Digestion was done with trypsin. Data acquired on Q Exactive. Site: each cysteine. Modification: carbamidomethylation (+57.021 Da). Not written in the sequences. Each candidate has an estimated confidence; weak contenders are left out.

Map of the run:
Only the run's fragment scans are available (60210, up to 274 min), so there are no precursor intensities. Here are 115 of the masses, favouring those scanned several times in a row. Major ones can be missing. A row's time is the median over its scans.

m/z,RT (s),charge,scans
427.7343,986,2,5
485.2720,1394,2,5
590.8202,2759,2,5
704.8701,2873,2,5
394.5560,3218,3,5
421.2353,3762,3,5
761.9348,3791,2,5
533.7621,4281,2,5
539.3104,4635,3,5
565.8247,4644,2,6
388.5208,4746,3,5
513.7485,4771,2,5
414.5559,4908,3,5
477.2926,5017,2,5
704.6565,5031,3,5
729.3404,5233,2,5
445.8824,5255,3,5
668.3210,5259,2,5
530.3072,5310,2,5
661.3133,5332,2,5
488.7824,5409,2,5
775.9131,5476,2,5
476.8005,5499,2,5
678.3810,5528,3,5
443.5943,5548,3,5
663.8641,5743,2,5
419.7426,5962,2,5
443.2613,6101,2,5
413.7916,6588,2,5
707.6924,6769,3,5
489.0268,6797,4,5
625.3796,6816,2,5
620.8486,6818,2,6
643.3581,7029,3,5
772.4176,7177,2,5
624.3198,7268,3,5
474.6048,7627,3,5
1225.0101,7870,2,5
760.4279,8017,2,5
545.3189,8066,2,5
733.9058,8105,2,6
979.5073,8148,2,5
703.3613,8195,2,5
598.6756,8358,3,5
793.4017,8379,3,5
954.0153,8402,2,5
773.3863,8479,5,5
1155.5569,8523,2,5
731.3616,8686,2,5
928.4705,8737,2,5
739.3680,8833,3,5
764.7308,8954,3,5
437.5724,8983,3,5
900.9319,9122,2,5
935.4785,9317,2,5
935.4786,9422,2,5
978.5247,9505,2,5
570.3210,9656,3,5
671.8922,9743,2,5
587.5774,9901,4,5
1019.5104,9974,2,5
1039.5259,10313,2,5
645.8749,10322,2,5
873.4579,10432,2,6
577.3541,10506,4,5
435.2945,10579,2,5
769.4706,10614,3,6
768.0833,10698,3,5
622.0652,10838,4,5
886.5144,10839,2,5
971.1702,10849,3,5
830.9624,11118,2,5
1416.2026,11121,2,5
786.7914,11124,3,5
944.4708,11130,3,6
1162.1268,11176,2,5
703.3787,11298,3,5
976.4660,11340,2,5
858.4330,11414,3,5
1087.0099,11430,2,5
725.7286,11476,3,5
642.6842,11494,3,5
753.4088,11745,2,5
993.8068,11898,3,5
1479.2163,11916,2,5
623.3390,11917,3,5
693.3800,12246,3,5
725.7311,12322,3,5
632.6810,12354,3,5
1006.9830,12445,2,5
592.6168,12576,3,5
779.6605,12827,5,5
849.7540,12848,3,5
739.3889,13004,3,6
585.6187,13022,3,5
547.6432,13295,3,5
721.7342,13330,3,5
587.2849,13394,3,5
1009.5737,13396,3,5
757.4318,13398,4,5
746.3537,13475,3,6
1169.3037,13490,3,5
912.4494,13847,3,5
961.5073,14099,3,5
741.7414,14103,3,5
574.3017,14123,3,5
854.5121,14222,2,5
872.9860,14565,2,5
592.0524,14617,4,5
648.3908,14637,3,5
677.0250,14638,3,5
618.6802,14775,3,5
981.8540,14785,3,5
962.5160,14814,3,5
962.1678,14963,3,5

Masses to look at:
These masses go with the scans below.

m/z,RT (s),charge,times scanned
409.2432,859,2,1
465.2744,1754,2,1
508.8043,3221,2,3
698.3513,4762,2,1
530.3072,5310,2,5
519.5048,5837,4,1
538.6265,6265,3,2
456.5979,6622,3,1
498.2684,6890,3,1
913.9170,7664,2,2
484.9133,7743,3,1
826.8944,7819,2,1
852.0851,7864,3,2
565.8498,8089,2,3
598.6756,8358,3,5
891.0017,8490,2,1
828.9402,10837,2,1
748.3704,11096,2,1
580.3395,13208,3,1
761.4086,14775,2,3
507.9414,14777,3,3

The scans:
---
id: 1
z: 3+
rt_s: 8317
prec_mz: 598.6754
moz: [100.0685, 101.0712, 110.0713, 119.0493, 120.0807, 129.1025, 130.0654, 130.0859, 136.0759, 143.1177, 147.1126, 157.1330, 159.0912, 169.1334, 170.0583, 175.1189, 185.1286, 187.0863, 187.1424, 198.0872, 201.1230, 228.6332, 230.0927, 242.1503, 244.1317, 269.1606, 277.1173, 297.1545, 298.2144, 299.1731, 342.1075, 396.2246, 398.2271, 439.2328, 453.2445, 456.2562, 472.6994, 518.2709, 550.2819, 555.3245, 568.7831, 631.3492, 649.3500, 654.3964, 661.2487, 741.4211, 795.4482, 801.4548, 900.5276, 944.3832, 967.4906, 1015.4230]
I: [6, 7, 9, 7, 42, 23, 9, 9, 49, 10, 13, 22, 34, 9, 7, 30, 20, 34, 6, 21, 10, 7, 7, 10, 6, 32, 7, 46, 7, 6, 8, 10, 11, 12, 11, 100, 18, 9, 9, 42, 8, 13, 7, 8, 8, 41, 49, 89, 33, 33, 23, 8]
Fragment matches: no ion series assigned
Candidate: no reliable match

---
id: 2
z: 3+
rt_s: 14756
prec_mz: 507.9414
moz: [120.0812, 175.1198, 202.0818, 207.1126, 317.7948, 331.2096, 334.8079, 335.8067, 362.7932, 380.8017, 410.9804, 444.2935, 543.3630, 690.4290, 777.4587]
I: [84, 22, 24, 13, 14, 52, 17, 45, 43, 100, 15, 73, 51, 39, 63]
Fragment matches: y1 (175.1198), y3 (331.2096), y4 (444.2935), y5 (543.3630), y6 (690.4290), y7 (777.4587), b2 (202.0818), immonium F (120.0812)
Candidate: SNLMDAISFVLGVR
Certainty: 99%
Other candidates: nothing close

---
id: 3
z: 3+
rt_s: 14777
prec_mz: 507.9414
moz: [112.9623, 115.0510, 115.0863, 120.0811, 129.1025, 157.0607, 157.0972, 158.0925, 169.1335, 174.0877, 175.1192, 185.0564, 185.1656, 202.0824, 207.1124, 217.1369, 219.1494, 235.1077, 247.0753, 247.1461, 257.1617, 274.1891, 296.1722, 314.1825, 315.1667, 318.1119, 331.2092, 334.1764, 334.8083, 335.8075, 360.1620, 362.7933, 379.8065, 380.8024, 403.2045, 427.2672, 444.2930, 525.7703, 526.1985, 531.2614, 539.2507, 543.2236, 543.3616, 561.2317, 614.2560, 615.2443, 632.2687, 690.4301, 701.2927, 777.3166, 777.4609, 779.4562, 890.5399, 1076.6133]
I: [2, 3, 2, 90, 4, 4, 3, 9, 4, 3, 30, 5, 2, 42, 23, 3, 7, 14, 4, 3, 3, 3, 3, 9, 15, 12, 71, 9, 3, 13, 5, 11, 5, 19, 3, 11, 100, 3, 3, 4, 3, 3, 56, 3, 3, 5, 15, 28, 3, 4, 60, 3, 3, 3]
The same precursor as scan 2 and at about the same time. The peaks in common include scan 2's b2, y1, y3, y4, y5, y6 and y7.
Fragment matches: y1 (175.1192), y2 (274.1891), y3 (331.2092), y4 (444.2930), y5 (543.3616), y6 (690.4301), y7 (777.4609), y8 (890.5399), y10 (1076.6133), b2 (202.0824), b3 (315.1667), b5 (561.2317), b6 (632.2687), y1-NH3 (158.0925), y2-NH3 (257.1617), y3-NH3 (314.1825), y4-NH3 (427.2672), b2-NH3 (185.0564), b5-H2O (543.2236), b6-H2O (614.2560), b6-NH3 (615.2443), a2 (174.0877), int. GV-CO (129.1025), int. GV (157.0972), int. SF-CO (207.1124), int. FV-CO (219.1494), int. SF (235.1077), int. MD (247.0753), int. FV (247.1461), int. MDA (318.1119), int. SFV (334.1764), int. LMD (360.1620), immonium F (120.0811)
Candidate: SNLMDAISFVLGVR
Certainty: 99%
Other candidates: nothing close

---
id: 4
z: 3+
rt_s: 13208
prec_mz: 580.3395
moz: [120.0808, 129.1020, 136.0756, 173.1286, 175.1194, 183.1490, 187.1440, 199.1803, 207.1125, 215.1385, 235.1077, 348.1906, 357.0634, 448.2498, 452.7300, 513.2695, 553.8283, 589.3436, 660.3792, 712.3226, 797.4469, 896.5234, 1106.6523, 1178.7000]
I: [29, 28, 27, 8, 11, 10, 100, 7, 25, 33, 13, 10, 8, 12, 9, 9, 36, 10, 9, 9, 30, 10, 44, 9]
Fragment matches: y1 (175.1194), y5 (660.3792), y6 (797.4469), y7 (896.5234), y9 (1106.6523), y9^2+ (553.8283), y10^2+ (589.3436), b2 (215.1385), a2 (187.1440), int. AY-CO (207.1125), int. AY (235.1077), int. LAY (348.1906), immonium Y (136.0756)
Candidate: TLAYLAPIVHLLQMR
Certainty: 99%
Other candidates: nothing close

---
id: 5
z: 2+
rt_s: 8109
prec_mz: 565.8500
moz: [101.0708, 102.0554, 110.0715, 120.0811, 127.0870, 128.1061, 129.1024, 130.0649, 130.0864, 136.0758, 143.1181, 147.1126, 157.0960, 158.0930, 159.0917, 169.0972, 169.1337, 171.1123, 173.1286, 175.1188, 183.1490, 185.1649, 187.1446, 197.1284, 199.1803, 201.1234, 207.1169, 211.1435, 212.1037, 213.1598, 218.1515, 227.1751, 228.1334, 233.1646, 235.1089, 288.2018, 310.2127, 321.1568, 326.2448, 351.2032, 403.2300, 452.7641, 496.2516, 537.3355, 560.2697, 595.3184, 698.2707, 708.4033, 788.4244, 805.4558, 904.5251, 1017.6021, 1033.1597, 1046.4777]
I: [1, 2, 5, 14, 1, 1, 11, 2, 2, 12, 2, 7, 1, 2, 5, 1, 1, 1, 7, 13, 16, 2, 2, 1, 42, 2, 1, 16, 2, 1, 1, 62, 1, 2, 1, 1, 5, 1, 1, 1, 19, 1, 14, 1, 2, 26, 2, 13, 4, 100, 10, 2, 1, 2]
Fragment matches: y1 (147.1126), y7 (805.4558), y7^2+ (403.2300), y8 (904.5251), y8^2+ (452.7641), y9 (1017.6021), b2 (227.1751), b3 (326.2448), y1-H2O (129.1024), y1-NH3 (130.0864), y7-NH3 (788.4244), a2 (199.1803), int. IV-CO (185.1649), int. IV (213.1598), immonium Y (136.0758)
Candidate: LIVYPKGNVK
Certainty: 45%
Other candidates: LIVPYKGNVK [5%]

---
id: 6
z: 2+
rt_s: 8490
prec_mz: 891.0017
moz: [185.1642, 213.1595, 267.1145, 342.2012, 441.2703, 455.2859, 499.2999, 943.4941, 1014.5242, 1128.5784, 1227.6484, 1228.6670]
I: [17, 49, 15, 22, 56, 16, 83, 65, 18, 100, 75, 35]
Fragment matches: y5 (499.2999), y10 (943.4941), y11 (1014.5242), y12 (1128.5784), y13 (1227.6484), b2 (213.1595), b4 (441.2703), a2 (185.1642), int. LLD (342.2012), int. LLDI (455.2859)
Candidate: VLLDIVNASANATPGLGR
Certainty: 90%
Other candidates: nothing close

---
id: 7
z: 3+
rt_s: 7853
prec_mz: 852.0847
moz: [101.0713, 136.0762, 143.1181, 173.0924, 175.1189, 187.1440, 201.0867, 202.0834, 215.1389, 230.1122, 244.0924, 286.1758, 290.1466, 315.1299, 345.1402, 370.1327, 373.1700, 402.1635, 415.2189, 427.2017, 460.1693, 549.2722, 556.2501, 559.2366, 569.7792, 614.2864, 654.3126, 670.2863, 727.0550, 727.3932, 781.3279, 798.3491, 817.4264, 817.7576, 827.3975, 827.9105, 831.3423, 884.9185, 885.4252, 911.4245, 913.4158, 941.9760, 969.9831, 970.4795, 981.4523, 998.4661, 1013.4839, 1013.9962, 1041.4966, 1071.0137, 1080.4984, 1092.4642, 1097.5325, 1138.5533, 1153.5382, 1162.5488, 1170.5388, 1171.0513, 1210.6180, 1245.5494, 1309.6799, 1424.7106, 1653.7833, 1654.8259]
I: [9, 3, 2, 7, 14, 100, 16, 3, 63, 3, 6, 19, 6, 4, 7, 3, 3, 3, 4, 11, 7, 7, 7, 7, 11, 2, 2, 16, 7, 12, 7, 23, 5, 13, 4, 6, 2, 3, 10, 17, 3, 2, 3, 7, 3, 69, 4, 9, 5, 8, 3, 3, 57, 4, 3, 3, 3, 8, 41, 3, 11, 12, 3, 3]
Fragment matches: y1 (175.1189), y2 (290.1466), y3 (427.2017), y4 (556.2501), y5 (670.2863), y6 (798.3491), y7 (911.4245), y8 (998.4661), y9 (1097.5325), y9^2+ (549.2722), y10 (1210.6180), y11 (1309.6799), y12 (1424.7106), y14^2+ (827.3975), y15^2+ (884.9185), y17^2+ (969.9831), y18^2+ (1013.4839), y21^2+ (1170.5388), b2 (215.1389), b3 (286.1758), b4 (415.2189), b12 (1245.5494), y6-NH3 (781.3279), y8-NH3 (981.4523), y9-NH3 (1080.4984), a2 (187.1440), int. AE-CO (173.0924), int. AE (201.0867), int. NS (202.0834), int. TQ (230.1122), int. EN (244.0924), int. AEN (315.1299), int. DTQ (345.1402), int. SGLD (373.1700), int. AENS (402.1635), int. DTQD (460.1693), immonium Q (101.0713)
Candidate: TLAENSGLDTQDVIVSLQNEHDR
Certainty: 99%
Other candidates: nothing close

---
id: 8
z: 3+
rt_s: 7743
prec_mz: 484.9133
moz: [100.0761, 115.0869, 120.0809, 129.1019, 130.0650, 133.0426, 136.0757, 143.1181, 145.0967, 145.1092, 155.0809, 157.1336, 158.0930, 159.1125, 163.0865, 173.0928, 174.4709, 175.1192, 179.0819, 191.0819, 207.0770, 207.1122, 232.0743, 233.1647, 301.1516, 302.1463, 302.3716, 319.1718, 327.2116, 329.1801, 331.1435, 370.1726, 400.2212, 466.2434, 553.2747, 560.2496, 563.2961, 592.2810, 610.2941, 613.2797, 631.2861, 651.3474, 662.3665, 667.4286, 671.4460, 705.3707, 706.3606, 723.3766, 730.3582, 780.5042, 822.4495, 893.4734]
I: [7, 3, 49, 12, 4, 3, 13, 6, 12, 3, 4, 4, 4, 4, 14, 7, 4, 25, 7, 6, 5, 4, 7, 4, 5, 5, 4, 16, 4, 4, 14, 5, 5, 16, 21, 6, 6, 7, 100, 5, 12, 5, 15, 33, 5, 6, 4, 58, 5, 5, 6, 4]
Fragment matches: y1 (175.1192), y3 (319.1718), y4 (466.2434), y5 (553.2747), y6 (610.2941), y7 (723.3766), y8 (822.4495), y9 (893.4734), b2 (173.0928), b4 (301.1516), b5 (400.2212), b6 (560.2496), b7 (631.2861), b8 (730.3582), y1-NH3 (158.0930), y3-NH3 (302.1463), y6-H2O (592.2810), y7-H2O (705.3707), y7-NH3 (706.3606), b2-H2O (155.0809), b7-H2O (613.2797), a2 (145.0967), int. CA (232.0743), int. TGAV (329.1801), int. AVC (331.1435), immonium F (120.0809), immonium C(cam) (133.0426)
Candidate: ATGAVCAVIGSFSGR
Certainty: 99%
Other candidates: nothing close

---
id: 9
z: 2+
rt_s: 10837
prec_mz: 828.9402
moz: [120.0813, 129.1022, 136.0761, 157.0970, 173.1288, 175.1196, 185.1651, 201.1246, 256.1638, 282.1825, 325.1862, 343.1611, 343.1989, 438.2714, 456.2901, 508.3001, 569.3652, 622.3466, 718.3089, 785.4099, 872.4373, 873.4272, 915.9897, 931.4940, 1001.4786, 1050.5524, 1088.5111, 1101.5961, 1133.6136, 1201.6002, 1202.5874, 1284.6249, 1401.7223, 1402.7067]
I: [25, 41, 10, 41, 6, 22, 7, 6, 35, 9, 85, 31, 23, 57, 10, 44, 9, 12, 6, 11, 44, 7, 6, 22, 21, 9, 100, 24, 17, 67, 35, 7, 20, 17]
Fragment matches: y1 (175.1196), y4 (508.3001), y5 (622.3466), y6 (785.4099), y7 (872.4373), y8 (1001.4786), y9 (1088.5111), y10 (1201.6002), y12 (1401.7223), b1 (157.0970), b2 (256.1638), b3 (343.1989), b4 (456.2901), b5 (569.3652), b3-H2O (325.1862), b4-H2O (438.2714), a1 (129.1022), int. SL-CO (173.1288), int. SL (201.1246), immonium Y (136.0761)
Candidate: (+43.01)-IVSLLSESYNPHVR
Certainty: 90%
Other candidates: nothing close

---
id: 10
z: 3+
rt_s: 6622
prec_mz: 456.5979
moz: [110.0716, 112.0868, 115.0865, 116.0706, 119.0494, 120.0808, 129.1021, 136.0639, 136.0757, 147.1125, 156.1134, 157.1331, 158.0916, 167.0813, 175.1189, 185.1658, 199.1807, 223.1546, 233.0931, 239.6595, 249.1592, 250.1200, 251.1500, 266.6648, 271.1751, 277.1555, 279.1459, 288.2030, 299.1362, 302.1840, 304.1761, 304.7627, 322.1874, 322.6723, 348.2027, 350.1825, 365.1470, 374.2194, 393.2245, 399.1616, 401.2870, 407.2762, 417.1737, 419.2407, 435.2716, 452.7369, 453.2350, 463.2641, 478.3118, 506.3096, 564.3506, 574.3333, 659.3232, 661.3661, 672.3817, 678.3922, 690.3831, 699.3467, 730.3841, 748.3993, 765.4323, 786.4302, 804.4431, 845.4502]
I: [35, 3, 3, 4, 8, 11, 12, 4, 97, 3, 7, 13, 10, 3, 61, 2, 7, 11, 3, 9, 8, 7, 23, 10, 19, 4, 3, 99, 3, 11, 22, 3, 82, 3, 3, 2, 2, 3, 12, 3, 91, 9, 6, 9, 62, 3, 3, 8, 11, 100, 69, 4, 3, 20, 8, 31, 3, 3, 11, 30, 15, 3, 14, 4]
Fragment matches: y1 (175.1189), y2 (288.2030), y3 (401.2870), y4 (564.3506), y5 (678.3922), y6 (765.4323), b3 (322.1874), b4 (435.2716), b5 (506.3096), b6^2+ (302.1840), b8 (804.4431), y1-NH3 (158.0916), y2-NH3 (271.1751), y5-NH3 (661.3661), y6-NH3 (748.3993), y7-NH3 (845.4502), b3-H2O (304.1761), b7-H2O (672.3817), b8-H2O (786.4302), a2 (157.1331), a4 (407.2762), a5 (478.3118), int. IH-CO (223.1546), int. YL-CO (249.1592), int. IH (251.1500), int. YL (277.1555), int. PSN (299.1362), int. SNY (365.1470), int. HLAP (419.2407), immonium H (110.0716), immonium R-NH3 (112.0868), immonium Y (136.0757)
Candidate: AIHLAPSNYLLR
Certainty: 99%
Other candidates: nothing close

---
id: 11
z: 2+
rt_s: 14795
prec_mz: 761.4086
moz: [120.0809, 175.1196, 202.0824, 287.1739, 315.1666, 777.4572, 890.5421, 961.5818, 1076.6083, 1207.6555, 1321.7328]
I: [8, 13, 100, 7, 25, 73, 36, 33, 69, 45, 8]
Same neutral mass as scan 2, at another charge. The peaks in common include scan 2's b2, y1 and y7.
Fragment matches: y1 (175.1196), y7 (777.4572), y8 (890.5421), y9 (961.5818), y10 (1076.6083), y11 (1207.6555), b2 (202.0824), b3 (315.1666), a3 (287.1739), immonium F (120.0809)
Candidate: SNLMDAISFVLGVR
Certainty: 99%
Other candidates: nothing close

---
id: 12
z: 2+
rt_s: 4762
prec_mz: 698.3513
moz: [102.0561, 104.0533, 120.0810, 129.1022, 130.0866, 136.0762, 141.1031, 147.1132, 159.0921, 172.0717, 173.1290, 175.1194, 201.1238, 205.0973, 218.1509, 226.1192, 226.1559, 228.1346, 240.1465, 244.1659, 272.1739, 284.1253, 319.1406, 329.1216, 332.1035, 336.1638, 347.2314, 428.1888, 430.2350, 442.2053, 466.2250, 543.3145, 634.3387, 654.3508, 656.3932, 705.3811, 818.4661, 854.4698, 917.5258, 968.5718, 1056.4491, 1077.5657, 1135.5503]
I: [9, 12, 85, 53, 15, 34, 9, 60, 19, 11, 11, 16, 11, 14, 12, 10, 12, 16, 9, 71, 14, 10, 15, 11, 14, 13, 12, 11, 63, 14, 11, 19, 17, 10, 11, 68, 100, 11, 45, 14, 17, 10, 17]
Fragment matches: y1 (147.1132), y3 (347.2314), y6 (634.3387), y7 (705.3811), y8 (818.4661), y9 (917.5258), y10 (1077.5657), b2 (205.0973), b3 (319.1406), y1-H2O (129.1022), y1-NH3 (130.0866), int. GN (172.0717), int. TV-CO (173.1290), int. TV (201.1238), int. GNC (332.1035), immonium E (102.0561), immonium F (120.0810)
Candidate: FGNCVIASEATVK
Certainty: 99%
Other candidates: nothing close

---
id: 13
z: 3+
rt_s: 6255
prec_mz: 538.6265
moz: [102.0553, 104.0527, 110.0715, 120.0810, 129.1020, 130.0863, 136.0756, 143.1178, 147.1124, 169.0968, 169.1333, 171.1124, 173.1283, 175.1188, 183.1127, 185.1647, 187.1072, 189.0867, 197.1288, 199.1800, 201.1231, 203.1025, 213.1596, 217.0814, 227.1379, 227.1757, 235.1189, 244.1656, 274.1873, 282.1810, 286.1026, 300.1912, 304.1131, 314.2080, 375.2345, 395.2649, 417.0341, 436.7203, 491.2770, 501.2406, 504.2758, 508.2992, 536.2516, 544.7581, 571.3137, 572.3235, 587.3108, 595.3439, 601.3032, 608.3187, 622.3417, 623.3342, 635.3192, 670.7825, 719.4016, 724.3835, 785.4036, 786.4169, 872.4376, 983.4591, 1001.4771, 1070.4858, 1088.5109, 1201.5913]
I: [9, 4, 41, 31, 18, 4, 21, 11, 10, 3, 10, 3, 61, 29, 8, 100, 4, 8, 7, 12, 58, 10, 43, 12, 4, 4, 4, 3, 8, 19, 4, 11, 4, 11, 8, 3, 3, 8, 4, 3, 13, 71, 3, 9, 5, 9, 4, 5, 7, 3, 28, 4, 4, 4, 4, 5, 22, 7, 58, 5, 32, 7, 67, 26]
Against scan 9, the neutral mass is about 43.01 Da lighter. Recurring here: that scan's y1, y4, y5, y6, y7, y8, y9 and y10. Moved by the same mass: scan 9's b2 to 213.1596, b3 to 300.1912.
Fragment matches: y1 (175.1188), y2 (274.1873), y4 (508.2992), y5 (622.3417), y6 (785.4036), y7 (872.4376), y7^2+ (436.7203), y8 (1001.4771), y8^2+ (501.2406), y9 (1088.5109), y9^2+ (544.7581), y10 (1201.5913), y10^2+ (601.3032), b2 (213.1596), b3 (300.1912), y4-NH3 (491.2770), y8-H2O (983.4591), b3-H2O (282.1810), b4-H2O (395.2649), a2 (185.1647), int. VS-H2O (169.0968), int. SL-CO (173.1283), int. SL-H2O (183.1127), int. VS (187.1072), int. SE-CO (189.0867), int. LL-CO (199.1800), int. SL (201.1231), int. SE (217.0814), int. LL (227.1757), int. PH (235.1189), int. SES-H2O (286.1026), int. SES (304.1131), int. SLL (314.2080), immonium E (102.0553), immonium H (110.0715), immonium Y (136.0756)
Candidate: IVSLLSESYNPHVR
Certainty: 99%
Other candidates: nothing close

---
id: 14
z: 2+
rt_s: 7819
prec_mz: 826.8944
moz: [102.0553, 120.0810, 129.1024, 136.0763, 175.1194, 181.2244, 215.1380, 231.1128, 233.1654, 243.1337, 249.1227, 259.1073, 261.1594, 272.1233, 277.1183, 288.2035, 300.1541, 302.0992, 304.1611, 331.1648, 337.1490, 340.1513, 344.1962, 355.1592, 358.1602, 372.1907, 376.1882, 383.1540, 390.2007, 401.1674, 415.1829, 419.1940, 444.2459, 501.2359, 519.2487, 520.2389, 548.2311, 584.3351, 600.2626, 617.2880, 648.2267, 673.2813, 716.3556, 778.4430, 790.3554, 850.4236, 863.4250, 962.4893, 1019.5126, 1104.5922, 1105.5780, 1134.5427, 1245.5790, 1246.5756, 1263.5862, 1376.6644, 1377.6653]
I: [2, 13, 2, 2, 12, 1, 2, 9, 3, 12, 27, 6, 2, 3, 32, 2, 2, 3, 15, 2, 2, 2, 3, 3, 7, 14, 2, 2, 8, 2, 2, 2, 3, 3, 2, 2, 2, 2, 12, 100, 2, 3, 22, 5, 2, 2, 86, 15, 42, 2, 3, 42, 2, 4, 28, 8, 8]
Fragment matches: no ion series assigned
Candidate: none found

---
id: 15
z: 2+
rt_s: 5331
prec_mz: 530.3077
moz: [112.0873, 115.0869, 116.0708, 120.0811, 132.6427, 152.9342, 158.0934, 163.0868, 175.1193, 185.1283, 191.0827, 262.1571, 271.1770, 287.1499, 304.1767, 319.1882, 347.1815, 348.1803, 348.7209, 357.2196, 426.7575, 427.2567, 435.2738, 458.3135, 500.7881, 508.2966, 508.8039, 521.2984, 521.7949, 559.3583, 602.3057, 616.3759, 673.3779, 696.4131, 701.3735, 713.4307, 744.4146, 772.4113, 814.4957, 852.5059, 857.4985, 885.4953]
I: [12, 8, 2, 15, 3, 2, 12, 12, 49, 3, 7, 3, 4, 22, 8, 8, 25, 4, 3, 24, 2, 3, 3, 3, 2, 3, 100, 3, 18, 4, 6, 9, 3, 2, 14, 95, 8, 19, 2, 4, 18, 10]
Fragment matches: y1 (175.1193), y4 (458.3135), y5 (559.3583), y6 (616.3759), y7 (713.4307), y7^2+ (357.2196), y8^2+ (435.2738), b1 (191.0827), b2 (347.1815), b5 (602.3057), b6 (701.3735), b7 (772.4113), b8 (885.4953), y1-NH3 (158.0934), y2-NH3 (271.1770), y8-NH3 (852.5059), y8-NH3^2+ (426.7575), a1 (163.0868), a2 (319.1882), a6 (673.3779), a7 (744.4146), a8 (857.4985), precursor-H2O^2+ (521.2984), precursor-NH3^2+ (521.7949), int. AL (185.1283), immonium R-NH3 (112.0873), immonium F (120.0811)
Candidate: (+43.01)-FRPGTVALR
Certainty: 85%
Other candidates: nothing close

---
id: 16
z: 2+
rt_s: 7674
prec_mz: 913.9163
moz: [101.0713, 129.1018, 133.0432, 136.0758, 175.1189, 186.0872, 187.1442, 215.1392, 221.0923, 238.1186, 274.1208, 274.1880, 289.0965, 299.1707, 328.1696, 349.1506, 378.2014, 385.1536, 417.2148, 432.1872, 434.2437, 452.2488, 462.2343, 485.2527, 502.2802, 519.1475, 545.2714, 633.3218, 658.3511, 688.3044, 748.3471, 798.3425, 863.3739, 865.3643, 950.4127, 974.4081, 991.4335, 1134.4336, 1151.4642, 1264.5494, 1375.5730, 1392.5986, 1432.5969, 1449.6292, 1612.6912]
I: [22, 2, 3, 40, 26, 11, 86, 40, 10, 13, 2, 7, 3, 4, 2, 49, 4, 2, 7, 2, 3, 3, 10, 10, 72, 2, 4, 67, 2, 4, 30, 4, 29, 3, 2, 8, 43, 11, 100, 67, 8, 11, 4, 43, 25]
Fragment matches: y1 (175.1189), y2 (274.1880), y4 (502.2802), y5 (633.3218), y6 (748.3471), y7 (863.3739), y7^2+ (432.1872), y8 (991.4335), y9 (1151.4642), y10 (1264.5494), y11 (1392.5986), y12 (1449.6292), y13 (1612.6912), b2 (215.1392), b3 (378.2014), y4-NH3 (485.2527), y8-NH3 (974.4081), y9-NH3 (1134.4336), y11-NH3 (1375.5730), y12-NH3 (1432.5969), y13-NH3^2+ (798.3425), b4-H2O (417.2148), b5-H2O (545.2714), b6-H2O (658.3511), a2 (187.1442), int. GQ (186.0872), int. YG (221.0923), int. LC (274.1208), int. CQ (289.0965), int. GQL (299.1707), int. PMV (328.1696), int. YGQ (349.1506), int. IYGQ (462.2343), int. CQDD (519.1475), immonium Q (101.0713), immonium C(cam) (133.0432), immonium Y (136.0758)
Candidate: TIYGQLCQDDMPMVR
Certainty: 99%
Other candidates: nothing close

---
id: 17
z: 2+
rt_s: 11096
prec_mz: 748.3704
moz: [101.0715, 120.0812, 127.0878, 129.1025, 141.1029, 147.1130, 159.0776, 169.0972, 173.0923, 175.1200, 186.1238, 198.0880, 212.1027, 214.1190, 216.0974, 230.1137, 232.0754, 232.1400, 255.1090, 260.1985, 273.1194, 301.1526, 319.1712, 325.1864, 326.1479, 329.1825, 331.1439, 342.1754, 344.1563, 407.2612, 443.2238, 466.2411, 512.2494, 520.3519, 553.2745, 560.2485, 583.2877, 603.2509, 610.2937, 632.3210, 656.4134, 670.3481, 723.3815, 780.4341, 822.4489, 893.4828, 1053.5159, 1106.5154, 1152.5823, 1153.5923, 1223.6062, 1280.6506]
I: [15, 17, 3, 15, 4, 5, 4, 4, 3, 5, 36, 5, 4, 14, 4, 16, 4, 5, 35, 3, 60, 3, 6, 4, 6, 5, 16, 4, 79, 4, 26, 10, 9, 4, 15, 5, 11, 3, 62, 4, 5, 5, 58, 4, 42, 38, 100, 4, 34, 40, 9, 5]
Relative to scan 8, this peptide measures about 43.01 Da heavier. Shared peaks include scan 8's y1, y3, y4, y5, y6, y7, y8 and y9. Shifted by that mass: that scan's b2 to 216.0974, b4 to 344.1563, b5 to 443.2238, b6 to 603.2509.
Fragment matches: y1 (175.1200), y2 (232.1400), y3 (319.1712), y4 (466.2411), y5 (553.2745), y6 (610.2937), y7 (723.3815), y8 (822.4489), y9 (893.4828), y10 (1053.5159), y11 (1152.5823), y12 (1223.6062), y13 (1280.6506), b2 (216.0974), b3 (273.1194), b4 (344.1563), b5 (443.2238), b6 (603.2509), b2-H2O (198.0880), b3-H2O (255.1090), b4-H2O (326.1479), int. TG (159.0776), int. TGA-H2O (212.1027), int. TGA (230.1137), int. CA (232.0754), int. TGAV (329.1825), int. AVC (331.1439), immonium F (120.0812), y11 M+1 (1153.5923)
Candidate: (+43.01)-ATGAVCAVIGSFSGR
Certainty: 85%
Other candidates: nothing close

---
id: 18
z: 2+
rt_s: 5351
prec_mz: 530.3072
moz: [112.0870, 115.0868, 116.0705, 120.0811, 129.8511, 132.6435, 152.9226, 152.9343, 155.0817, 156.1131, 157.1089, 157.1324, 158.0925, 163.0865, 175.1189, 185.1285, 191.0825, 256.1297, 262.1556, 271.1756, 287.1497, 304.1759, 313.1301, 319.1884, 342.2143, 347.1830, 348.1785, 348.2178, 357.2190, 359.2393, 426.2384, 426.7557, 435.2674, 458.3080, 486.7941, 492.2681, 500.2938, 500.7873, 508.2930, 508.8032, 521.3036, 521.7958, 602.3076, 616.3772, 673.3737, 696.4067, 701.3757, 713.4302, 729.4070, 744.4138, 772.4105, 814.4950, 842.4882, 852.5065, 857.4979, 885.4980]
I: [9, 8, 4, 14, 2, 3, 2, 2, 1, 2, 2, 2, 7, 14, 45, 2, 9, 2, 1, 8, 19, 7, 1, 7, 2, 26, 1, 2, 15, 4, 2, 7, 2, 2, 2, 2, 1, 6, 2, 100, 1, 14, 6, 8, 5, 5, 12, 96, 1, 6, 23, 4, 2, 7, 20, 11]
The same precursor as scan 15 and at about the same time. Recurring here: scan 15's b7, b8, y1, y4, y6, y7, y7^2+ and y8^2+.
Fragment matches: y1 (175.1189), y3 (359.2393), y4 (458.3080), y6 (616.3772), y7 (713.4302), y7^2+ (357.2190), y8^2+ (435.2674), b1 (191.0825), b2 (347.1830), b5 (602.3076), b6 (701.3757), b7 (772.4105), b8 (885.4980), y1-H2O (157.1089), y1-NH3 (158.0925), y2-NH3 (271.1756), y3-NH3 (342.2143), y7-NH3 (696.4067), y7-H2O^2+ (348.2178), y8-NH3 (852.5065), y8-NH3^2+ (426.7557), a1 (163.0865), a2 (319.1884), a6 (673.3737), a7 (744.4138), a8 (857.4979), precursor-H2O^2+ (521.3036), precursor-NH3^2+ (521.7958), int. PG (155.0817), int. AL-CO (157.1324), int. AL (185.1285), int. PGT (256.1297), int. PGTVA (426.2384), immonium R-NH3 (112.0870), immonium F (120.0811)
Candidate: (+43.01)-FRPGTVALR
Certainty: 85%
Other candidates: nothing close

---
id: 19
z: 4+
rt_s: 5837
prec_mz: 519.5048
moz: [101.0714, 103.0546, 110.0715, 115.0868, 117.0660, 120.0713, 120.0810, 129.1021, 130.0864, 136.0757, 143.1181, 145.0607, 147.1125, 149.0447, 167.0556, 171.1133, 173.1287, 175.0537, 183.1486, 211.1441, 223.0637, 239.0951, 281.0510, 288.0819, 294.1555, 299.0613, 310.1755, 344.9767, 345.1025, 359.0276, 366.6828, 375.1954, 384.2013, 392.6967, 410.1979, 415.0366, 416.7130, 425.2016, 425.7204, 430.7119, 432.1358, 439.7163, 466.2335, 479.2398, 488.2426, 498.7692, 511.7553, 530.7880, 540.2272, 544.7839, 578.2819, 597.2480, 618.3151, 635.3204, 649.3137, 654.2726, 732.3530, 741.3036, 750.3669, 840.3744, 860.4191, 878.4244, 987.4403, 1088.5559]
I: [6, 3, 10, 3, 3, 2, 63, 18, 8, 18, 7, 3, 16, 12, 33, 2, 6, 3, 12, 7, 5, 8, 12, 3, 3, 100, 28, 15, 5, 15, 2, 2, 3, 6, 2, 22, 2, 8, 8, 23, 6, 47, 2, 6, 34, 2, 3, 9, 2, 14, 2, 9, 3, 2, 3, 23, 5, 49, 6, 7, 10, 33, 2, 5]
Fragment matches: y1 (147.1125), y2 (310.1755), y3 (425.2016), y4 (540.2272), y5 (597.2480), y6 (654.2726), y7 (741.3036), y8 (840.3744), y9 (987.4403), b3 (294.1555), b5 (578.2819), b6 (649.3137), b7 (750.3669), b8 (878.4244), b8^2+ (439.7163), b9^2+ (488.2426), b10 (1088.5559), b10^2+ (544.7839), b11^2+ (618.3151), y1-NH3 (130.0864), b7-H2O (732.3530), b7-H2O^2+ (366.6828), b8-H2O (860.4191), b8-H2O^2+ (430.7119), b9-H2O^2+ (479.2398), a2 (129.1021), int. SG-CO (117.0660), int. SG (145.0607), int. PL-CO (183.1486), int. PL (211.1441), int. GDD (288.0819), int. GGDD (345.1025), int. VHF (384.2013), immonium Q (101.0714), immonium H (110.0715), immonium F (120.0810), immonium Y (136.0757)
Candidate: GVHFHATQPLFVSGGDDYK
Certainty: 99%
Other candidates: nothing close

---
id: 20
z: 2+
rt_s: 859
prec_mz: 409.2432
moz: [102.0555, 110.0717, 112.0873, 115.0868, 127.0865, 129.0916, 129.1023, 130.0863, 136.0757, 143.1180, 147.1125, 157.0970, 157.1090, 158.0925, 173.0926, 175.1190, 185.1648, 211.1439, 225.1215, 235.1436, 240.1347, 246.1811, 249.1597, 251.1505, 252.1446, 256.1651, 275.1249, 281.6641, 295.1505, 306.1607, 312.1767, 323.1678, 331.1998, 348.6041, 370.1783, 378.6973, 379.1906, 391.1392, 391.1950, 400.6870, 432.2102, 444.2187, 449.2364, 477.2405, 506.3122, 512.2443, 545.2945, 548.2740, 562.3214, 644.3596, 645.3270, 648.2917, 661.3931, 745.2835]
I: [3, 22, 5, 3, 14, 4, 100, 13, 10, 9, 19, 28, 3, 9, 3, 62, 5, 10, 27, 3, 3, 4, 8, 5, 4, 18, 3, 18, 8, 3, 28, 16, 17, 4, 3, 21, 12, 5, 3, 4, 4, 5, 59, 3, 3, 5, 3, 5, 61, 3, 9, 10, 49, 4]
Fragment matches: y1 (175.1190), y2 (312.1767), y3 (449.2364), y4 (562.3214), y4^2+ (281.6641), y5 (661.3931), y5^2+ (331.1998), b2 (157.0970), b3 (256.1651), b5 (506.3122), y1-H2O (157.1090), y1-NH3 (158.0925), y2-NH3 (295.1505), y3-NH3 (432.2102), y4-NH3 (545.2945), y5-NH3 (644.3596), a2 (129.1023), int. LH (251.1505), int. HH (275.1249), immonium H (110.0717), immonium R-NH3 (112.0873)
Candidate: GVVLHHR
Certainty: 99%
Other candidates: nothing close

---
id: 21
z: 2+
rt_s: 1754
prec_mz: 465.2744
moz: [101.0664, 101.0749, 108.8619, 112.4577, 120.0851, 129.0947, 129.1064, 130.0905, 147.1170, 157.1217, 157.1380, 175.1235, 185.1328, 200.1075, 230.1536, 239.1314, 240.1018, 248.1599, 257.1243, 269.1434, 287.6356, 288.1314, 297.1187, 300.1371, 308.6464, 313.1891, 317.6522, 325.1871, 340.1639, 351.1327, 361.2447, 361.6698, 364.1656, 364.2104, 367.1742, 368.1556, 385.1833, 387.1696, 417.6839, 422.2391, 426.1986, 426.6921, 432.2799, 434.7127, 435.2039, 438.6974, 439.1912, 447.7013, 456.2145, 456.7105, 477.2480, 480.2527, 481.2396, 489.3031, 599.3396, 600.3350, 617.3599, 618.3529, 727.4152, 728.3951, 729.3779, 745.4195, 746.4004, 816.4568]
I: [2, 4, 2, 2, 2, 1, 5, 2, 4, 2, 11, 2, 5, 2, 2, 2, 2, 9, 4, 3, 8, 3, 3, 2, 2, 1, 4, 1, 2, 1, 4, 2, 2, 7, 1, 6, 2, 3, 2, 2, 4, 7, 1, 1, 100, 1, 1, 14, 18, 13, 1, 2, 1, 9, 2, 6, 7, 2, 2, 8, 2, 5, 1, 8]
Fragment matches: y2 (248.1599), y3 (361.2447), y4 (432.2799), y5 (489.3031), y6 (617.3599), y7 (745.4195), y8 (816.4568), b3 (313.1891), y6-NH3 (600.3350), y7-H2O (727.4152), y7-NH3 (728.3951), y7-H2O^2+ (364.2104), b5-H2O (480.2527), b5-NH3 (481.2396), int. QGA (257.1243), int. AQQG (385.1833)
Candidate: LAQQGAITK
Certainty: 99%
Other candidates: nothing close

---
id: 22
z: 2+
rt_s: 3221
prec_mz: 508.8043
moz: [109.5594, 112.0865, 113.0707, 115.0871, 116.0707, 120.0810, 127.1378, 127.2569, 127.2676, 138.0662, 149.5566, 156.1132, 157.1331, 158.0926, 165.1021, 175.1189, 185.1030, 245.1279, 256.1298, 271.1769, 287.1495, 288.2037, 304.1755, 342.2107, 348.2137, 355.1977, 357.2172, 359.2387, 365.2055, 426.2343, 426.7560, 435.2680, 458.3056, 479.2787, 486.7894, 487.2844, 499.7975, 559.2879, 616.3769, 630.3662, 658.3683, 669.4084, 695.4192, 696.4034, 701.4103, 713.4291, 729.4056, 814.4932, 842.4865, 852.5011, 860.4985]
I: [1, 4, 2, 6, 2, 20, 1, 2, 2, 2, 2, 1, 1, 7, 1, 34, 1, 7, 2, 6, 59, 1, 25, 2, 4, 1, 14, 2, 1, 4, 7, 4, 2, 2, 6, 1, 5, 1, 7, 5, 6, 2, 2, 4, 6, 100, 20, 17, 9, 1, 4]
Compared with scan 18, this peptide measures about 43.01 Da lighter. Shared peaks include that scan's y1, y3, y4, y6, y7, y7^2+ and y8^2+. Shifted by that mass: scan 18's b2 to 304.1755, b6 to 658.3683, b7 to 729.4056, b8 to 842.4865.
Fragment matches: y1 (175.1189), y2 (288.2037), y3 (359.2387), y4 (458.3056), y6 (616.3769), y7 (713.4291), y7^2+ (357.2172), y8^2+ (435.2680), b2 (304.1755), b6 (658.3683), b7 (729.4056), b7^2+ (365.2055), b8 (842.4865), y1-NH3 (158.0926), y2-NH3 (271.1769), y3-NH3 (342.2107), y7-H2O (695.4192), y7-NH3 (696.4034), y7-H2O^2+ (348.2137), y8-NH3 (852.5011), y8-NH3^2+ (426.7560), b2-NH3 (287.1495), a6 (630.3662), a7 (701.4103), a8 (814.4932), precursor-H2O^2+ (499.7975), int. PGT (256.1298), int. PGTV (355.1977), int. PGTVA (426.2343), immonium R-NH3 (112.0865), immonium F (120.0810)
Candidate: FRPGTVALR
Certainty: 99%
Other candidates: nothing close

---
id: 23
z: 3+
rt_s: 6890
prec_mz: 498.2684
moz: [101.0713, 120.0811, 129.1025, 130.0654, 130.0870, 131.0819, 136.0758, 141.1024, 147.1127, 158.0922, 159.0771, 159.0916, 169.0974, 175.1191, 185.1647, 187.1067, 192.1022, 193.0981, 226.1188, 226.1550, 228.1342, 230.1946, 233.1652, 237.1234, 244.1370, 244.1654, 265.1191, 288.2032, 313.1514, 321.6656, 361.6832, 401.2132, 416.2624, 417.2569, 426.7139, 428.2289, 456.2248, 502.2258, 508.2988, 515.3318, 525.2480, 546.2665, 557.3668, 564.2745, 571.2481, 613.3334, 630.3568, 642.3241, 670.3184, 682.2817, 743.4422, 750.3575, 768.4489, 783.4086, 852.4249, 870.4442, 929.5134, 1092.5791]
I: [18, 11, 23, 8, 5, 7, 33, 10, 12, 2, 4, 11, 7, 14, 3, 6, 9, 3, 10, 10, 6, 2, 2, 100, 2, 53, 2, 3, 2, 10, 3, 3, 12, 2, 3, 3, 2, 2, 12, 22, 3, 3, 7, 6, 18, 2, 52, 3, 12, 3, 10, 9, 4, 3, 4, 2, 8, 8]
Fragment matches: y1 (175.1191), y2 (288.2032), y3 (416.2624), y4 (515.3318), y5 (630.3568), y6 (743.4422), y7 (929.5134), y8 (1092.5791), b2 (159.0771), b4 (401.2132), b5 (564.2745), b6 (750.3575), y1-NH3 (158.0922), y5-NH3 (613.3334), b4-H2O^2+ (192.1022), b5-H2O (546.2665), a2 (131.0819), immonium Q (101.0713), immonium Y (136.0758), immonium W (159.0916)
Candidate: ASNKYWIDVQLR
Certainty: 99%
Other candidates: nothing close

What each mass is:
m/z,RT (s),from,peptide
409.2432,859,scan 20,GVVLHHR
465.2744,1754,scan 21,LAQQGAITK
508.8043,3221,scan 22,FRPGTVALR
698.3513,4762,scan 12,FGNCVIASEATVK
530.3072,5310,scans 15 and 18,(+43.01)-FRPGTVALR
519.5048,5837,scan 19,GVHFHATQPLFVSGGDDYK
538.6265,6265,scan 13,IVSLLSESYNPHVR
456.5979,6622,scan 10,AIHLAPSNYLLR
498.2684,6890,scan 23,ASNKYWIDVQLR
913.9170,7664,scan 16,TIYGQLCQDDMPMVR
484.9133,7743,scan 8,ATGAVCAVIGSFSGR
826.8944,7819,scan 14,no label
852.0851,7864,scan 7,TLAENSGLDTQDVIVSLQNEHDR
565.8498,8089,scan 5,LIVYPKGNVK (only a guess)
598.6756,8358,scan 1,no label
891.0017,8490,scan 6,VLLDIVNASANATPGLGR
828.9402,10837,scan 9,(+43.01)-IVSLLSESYNPHVR
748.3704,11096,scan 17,(+43.01)-ATGAVCAVIGSFSGR
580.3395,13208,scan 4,TLAYLAPIVHLLQMR
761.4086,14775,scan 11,SNLMDAISFVLGVR
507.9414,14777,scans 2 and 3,SNLMDAISFVLGVR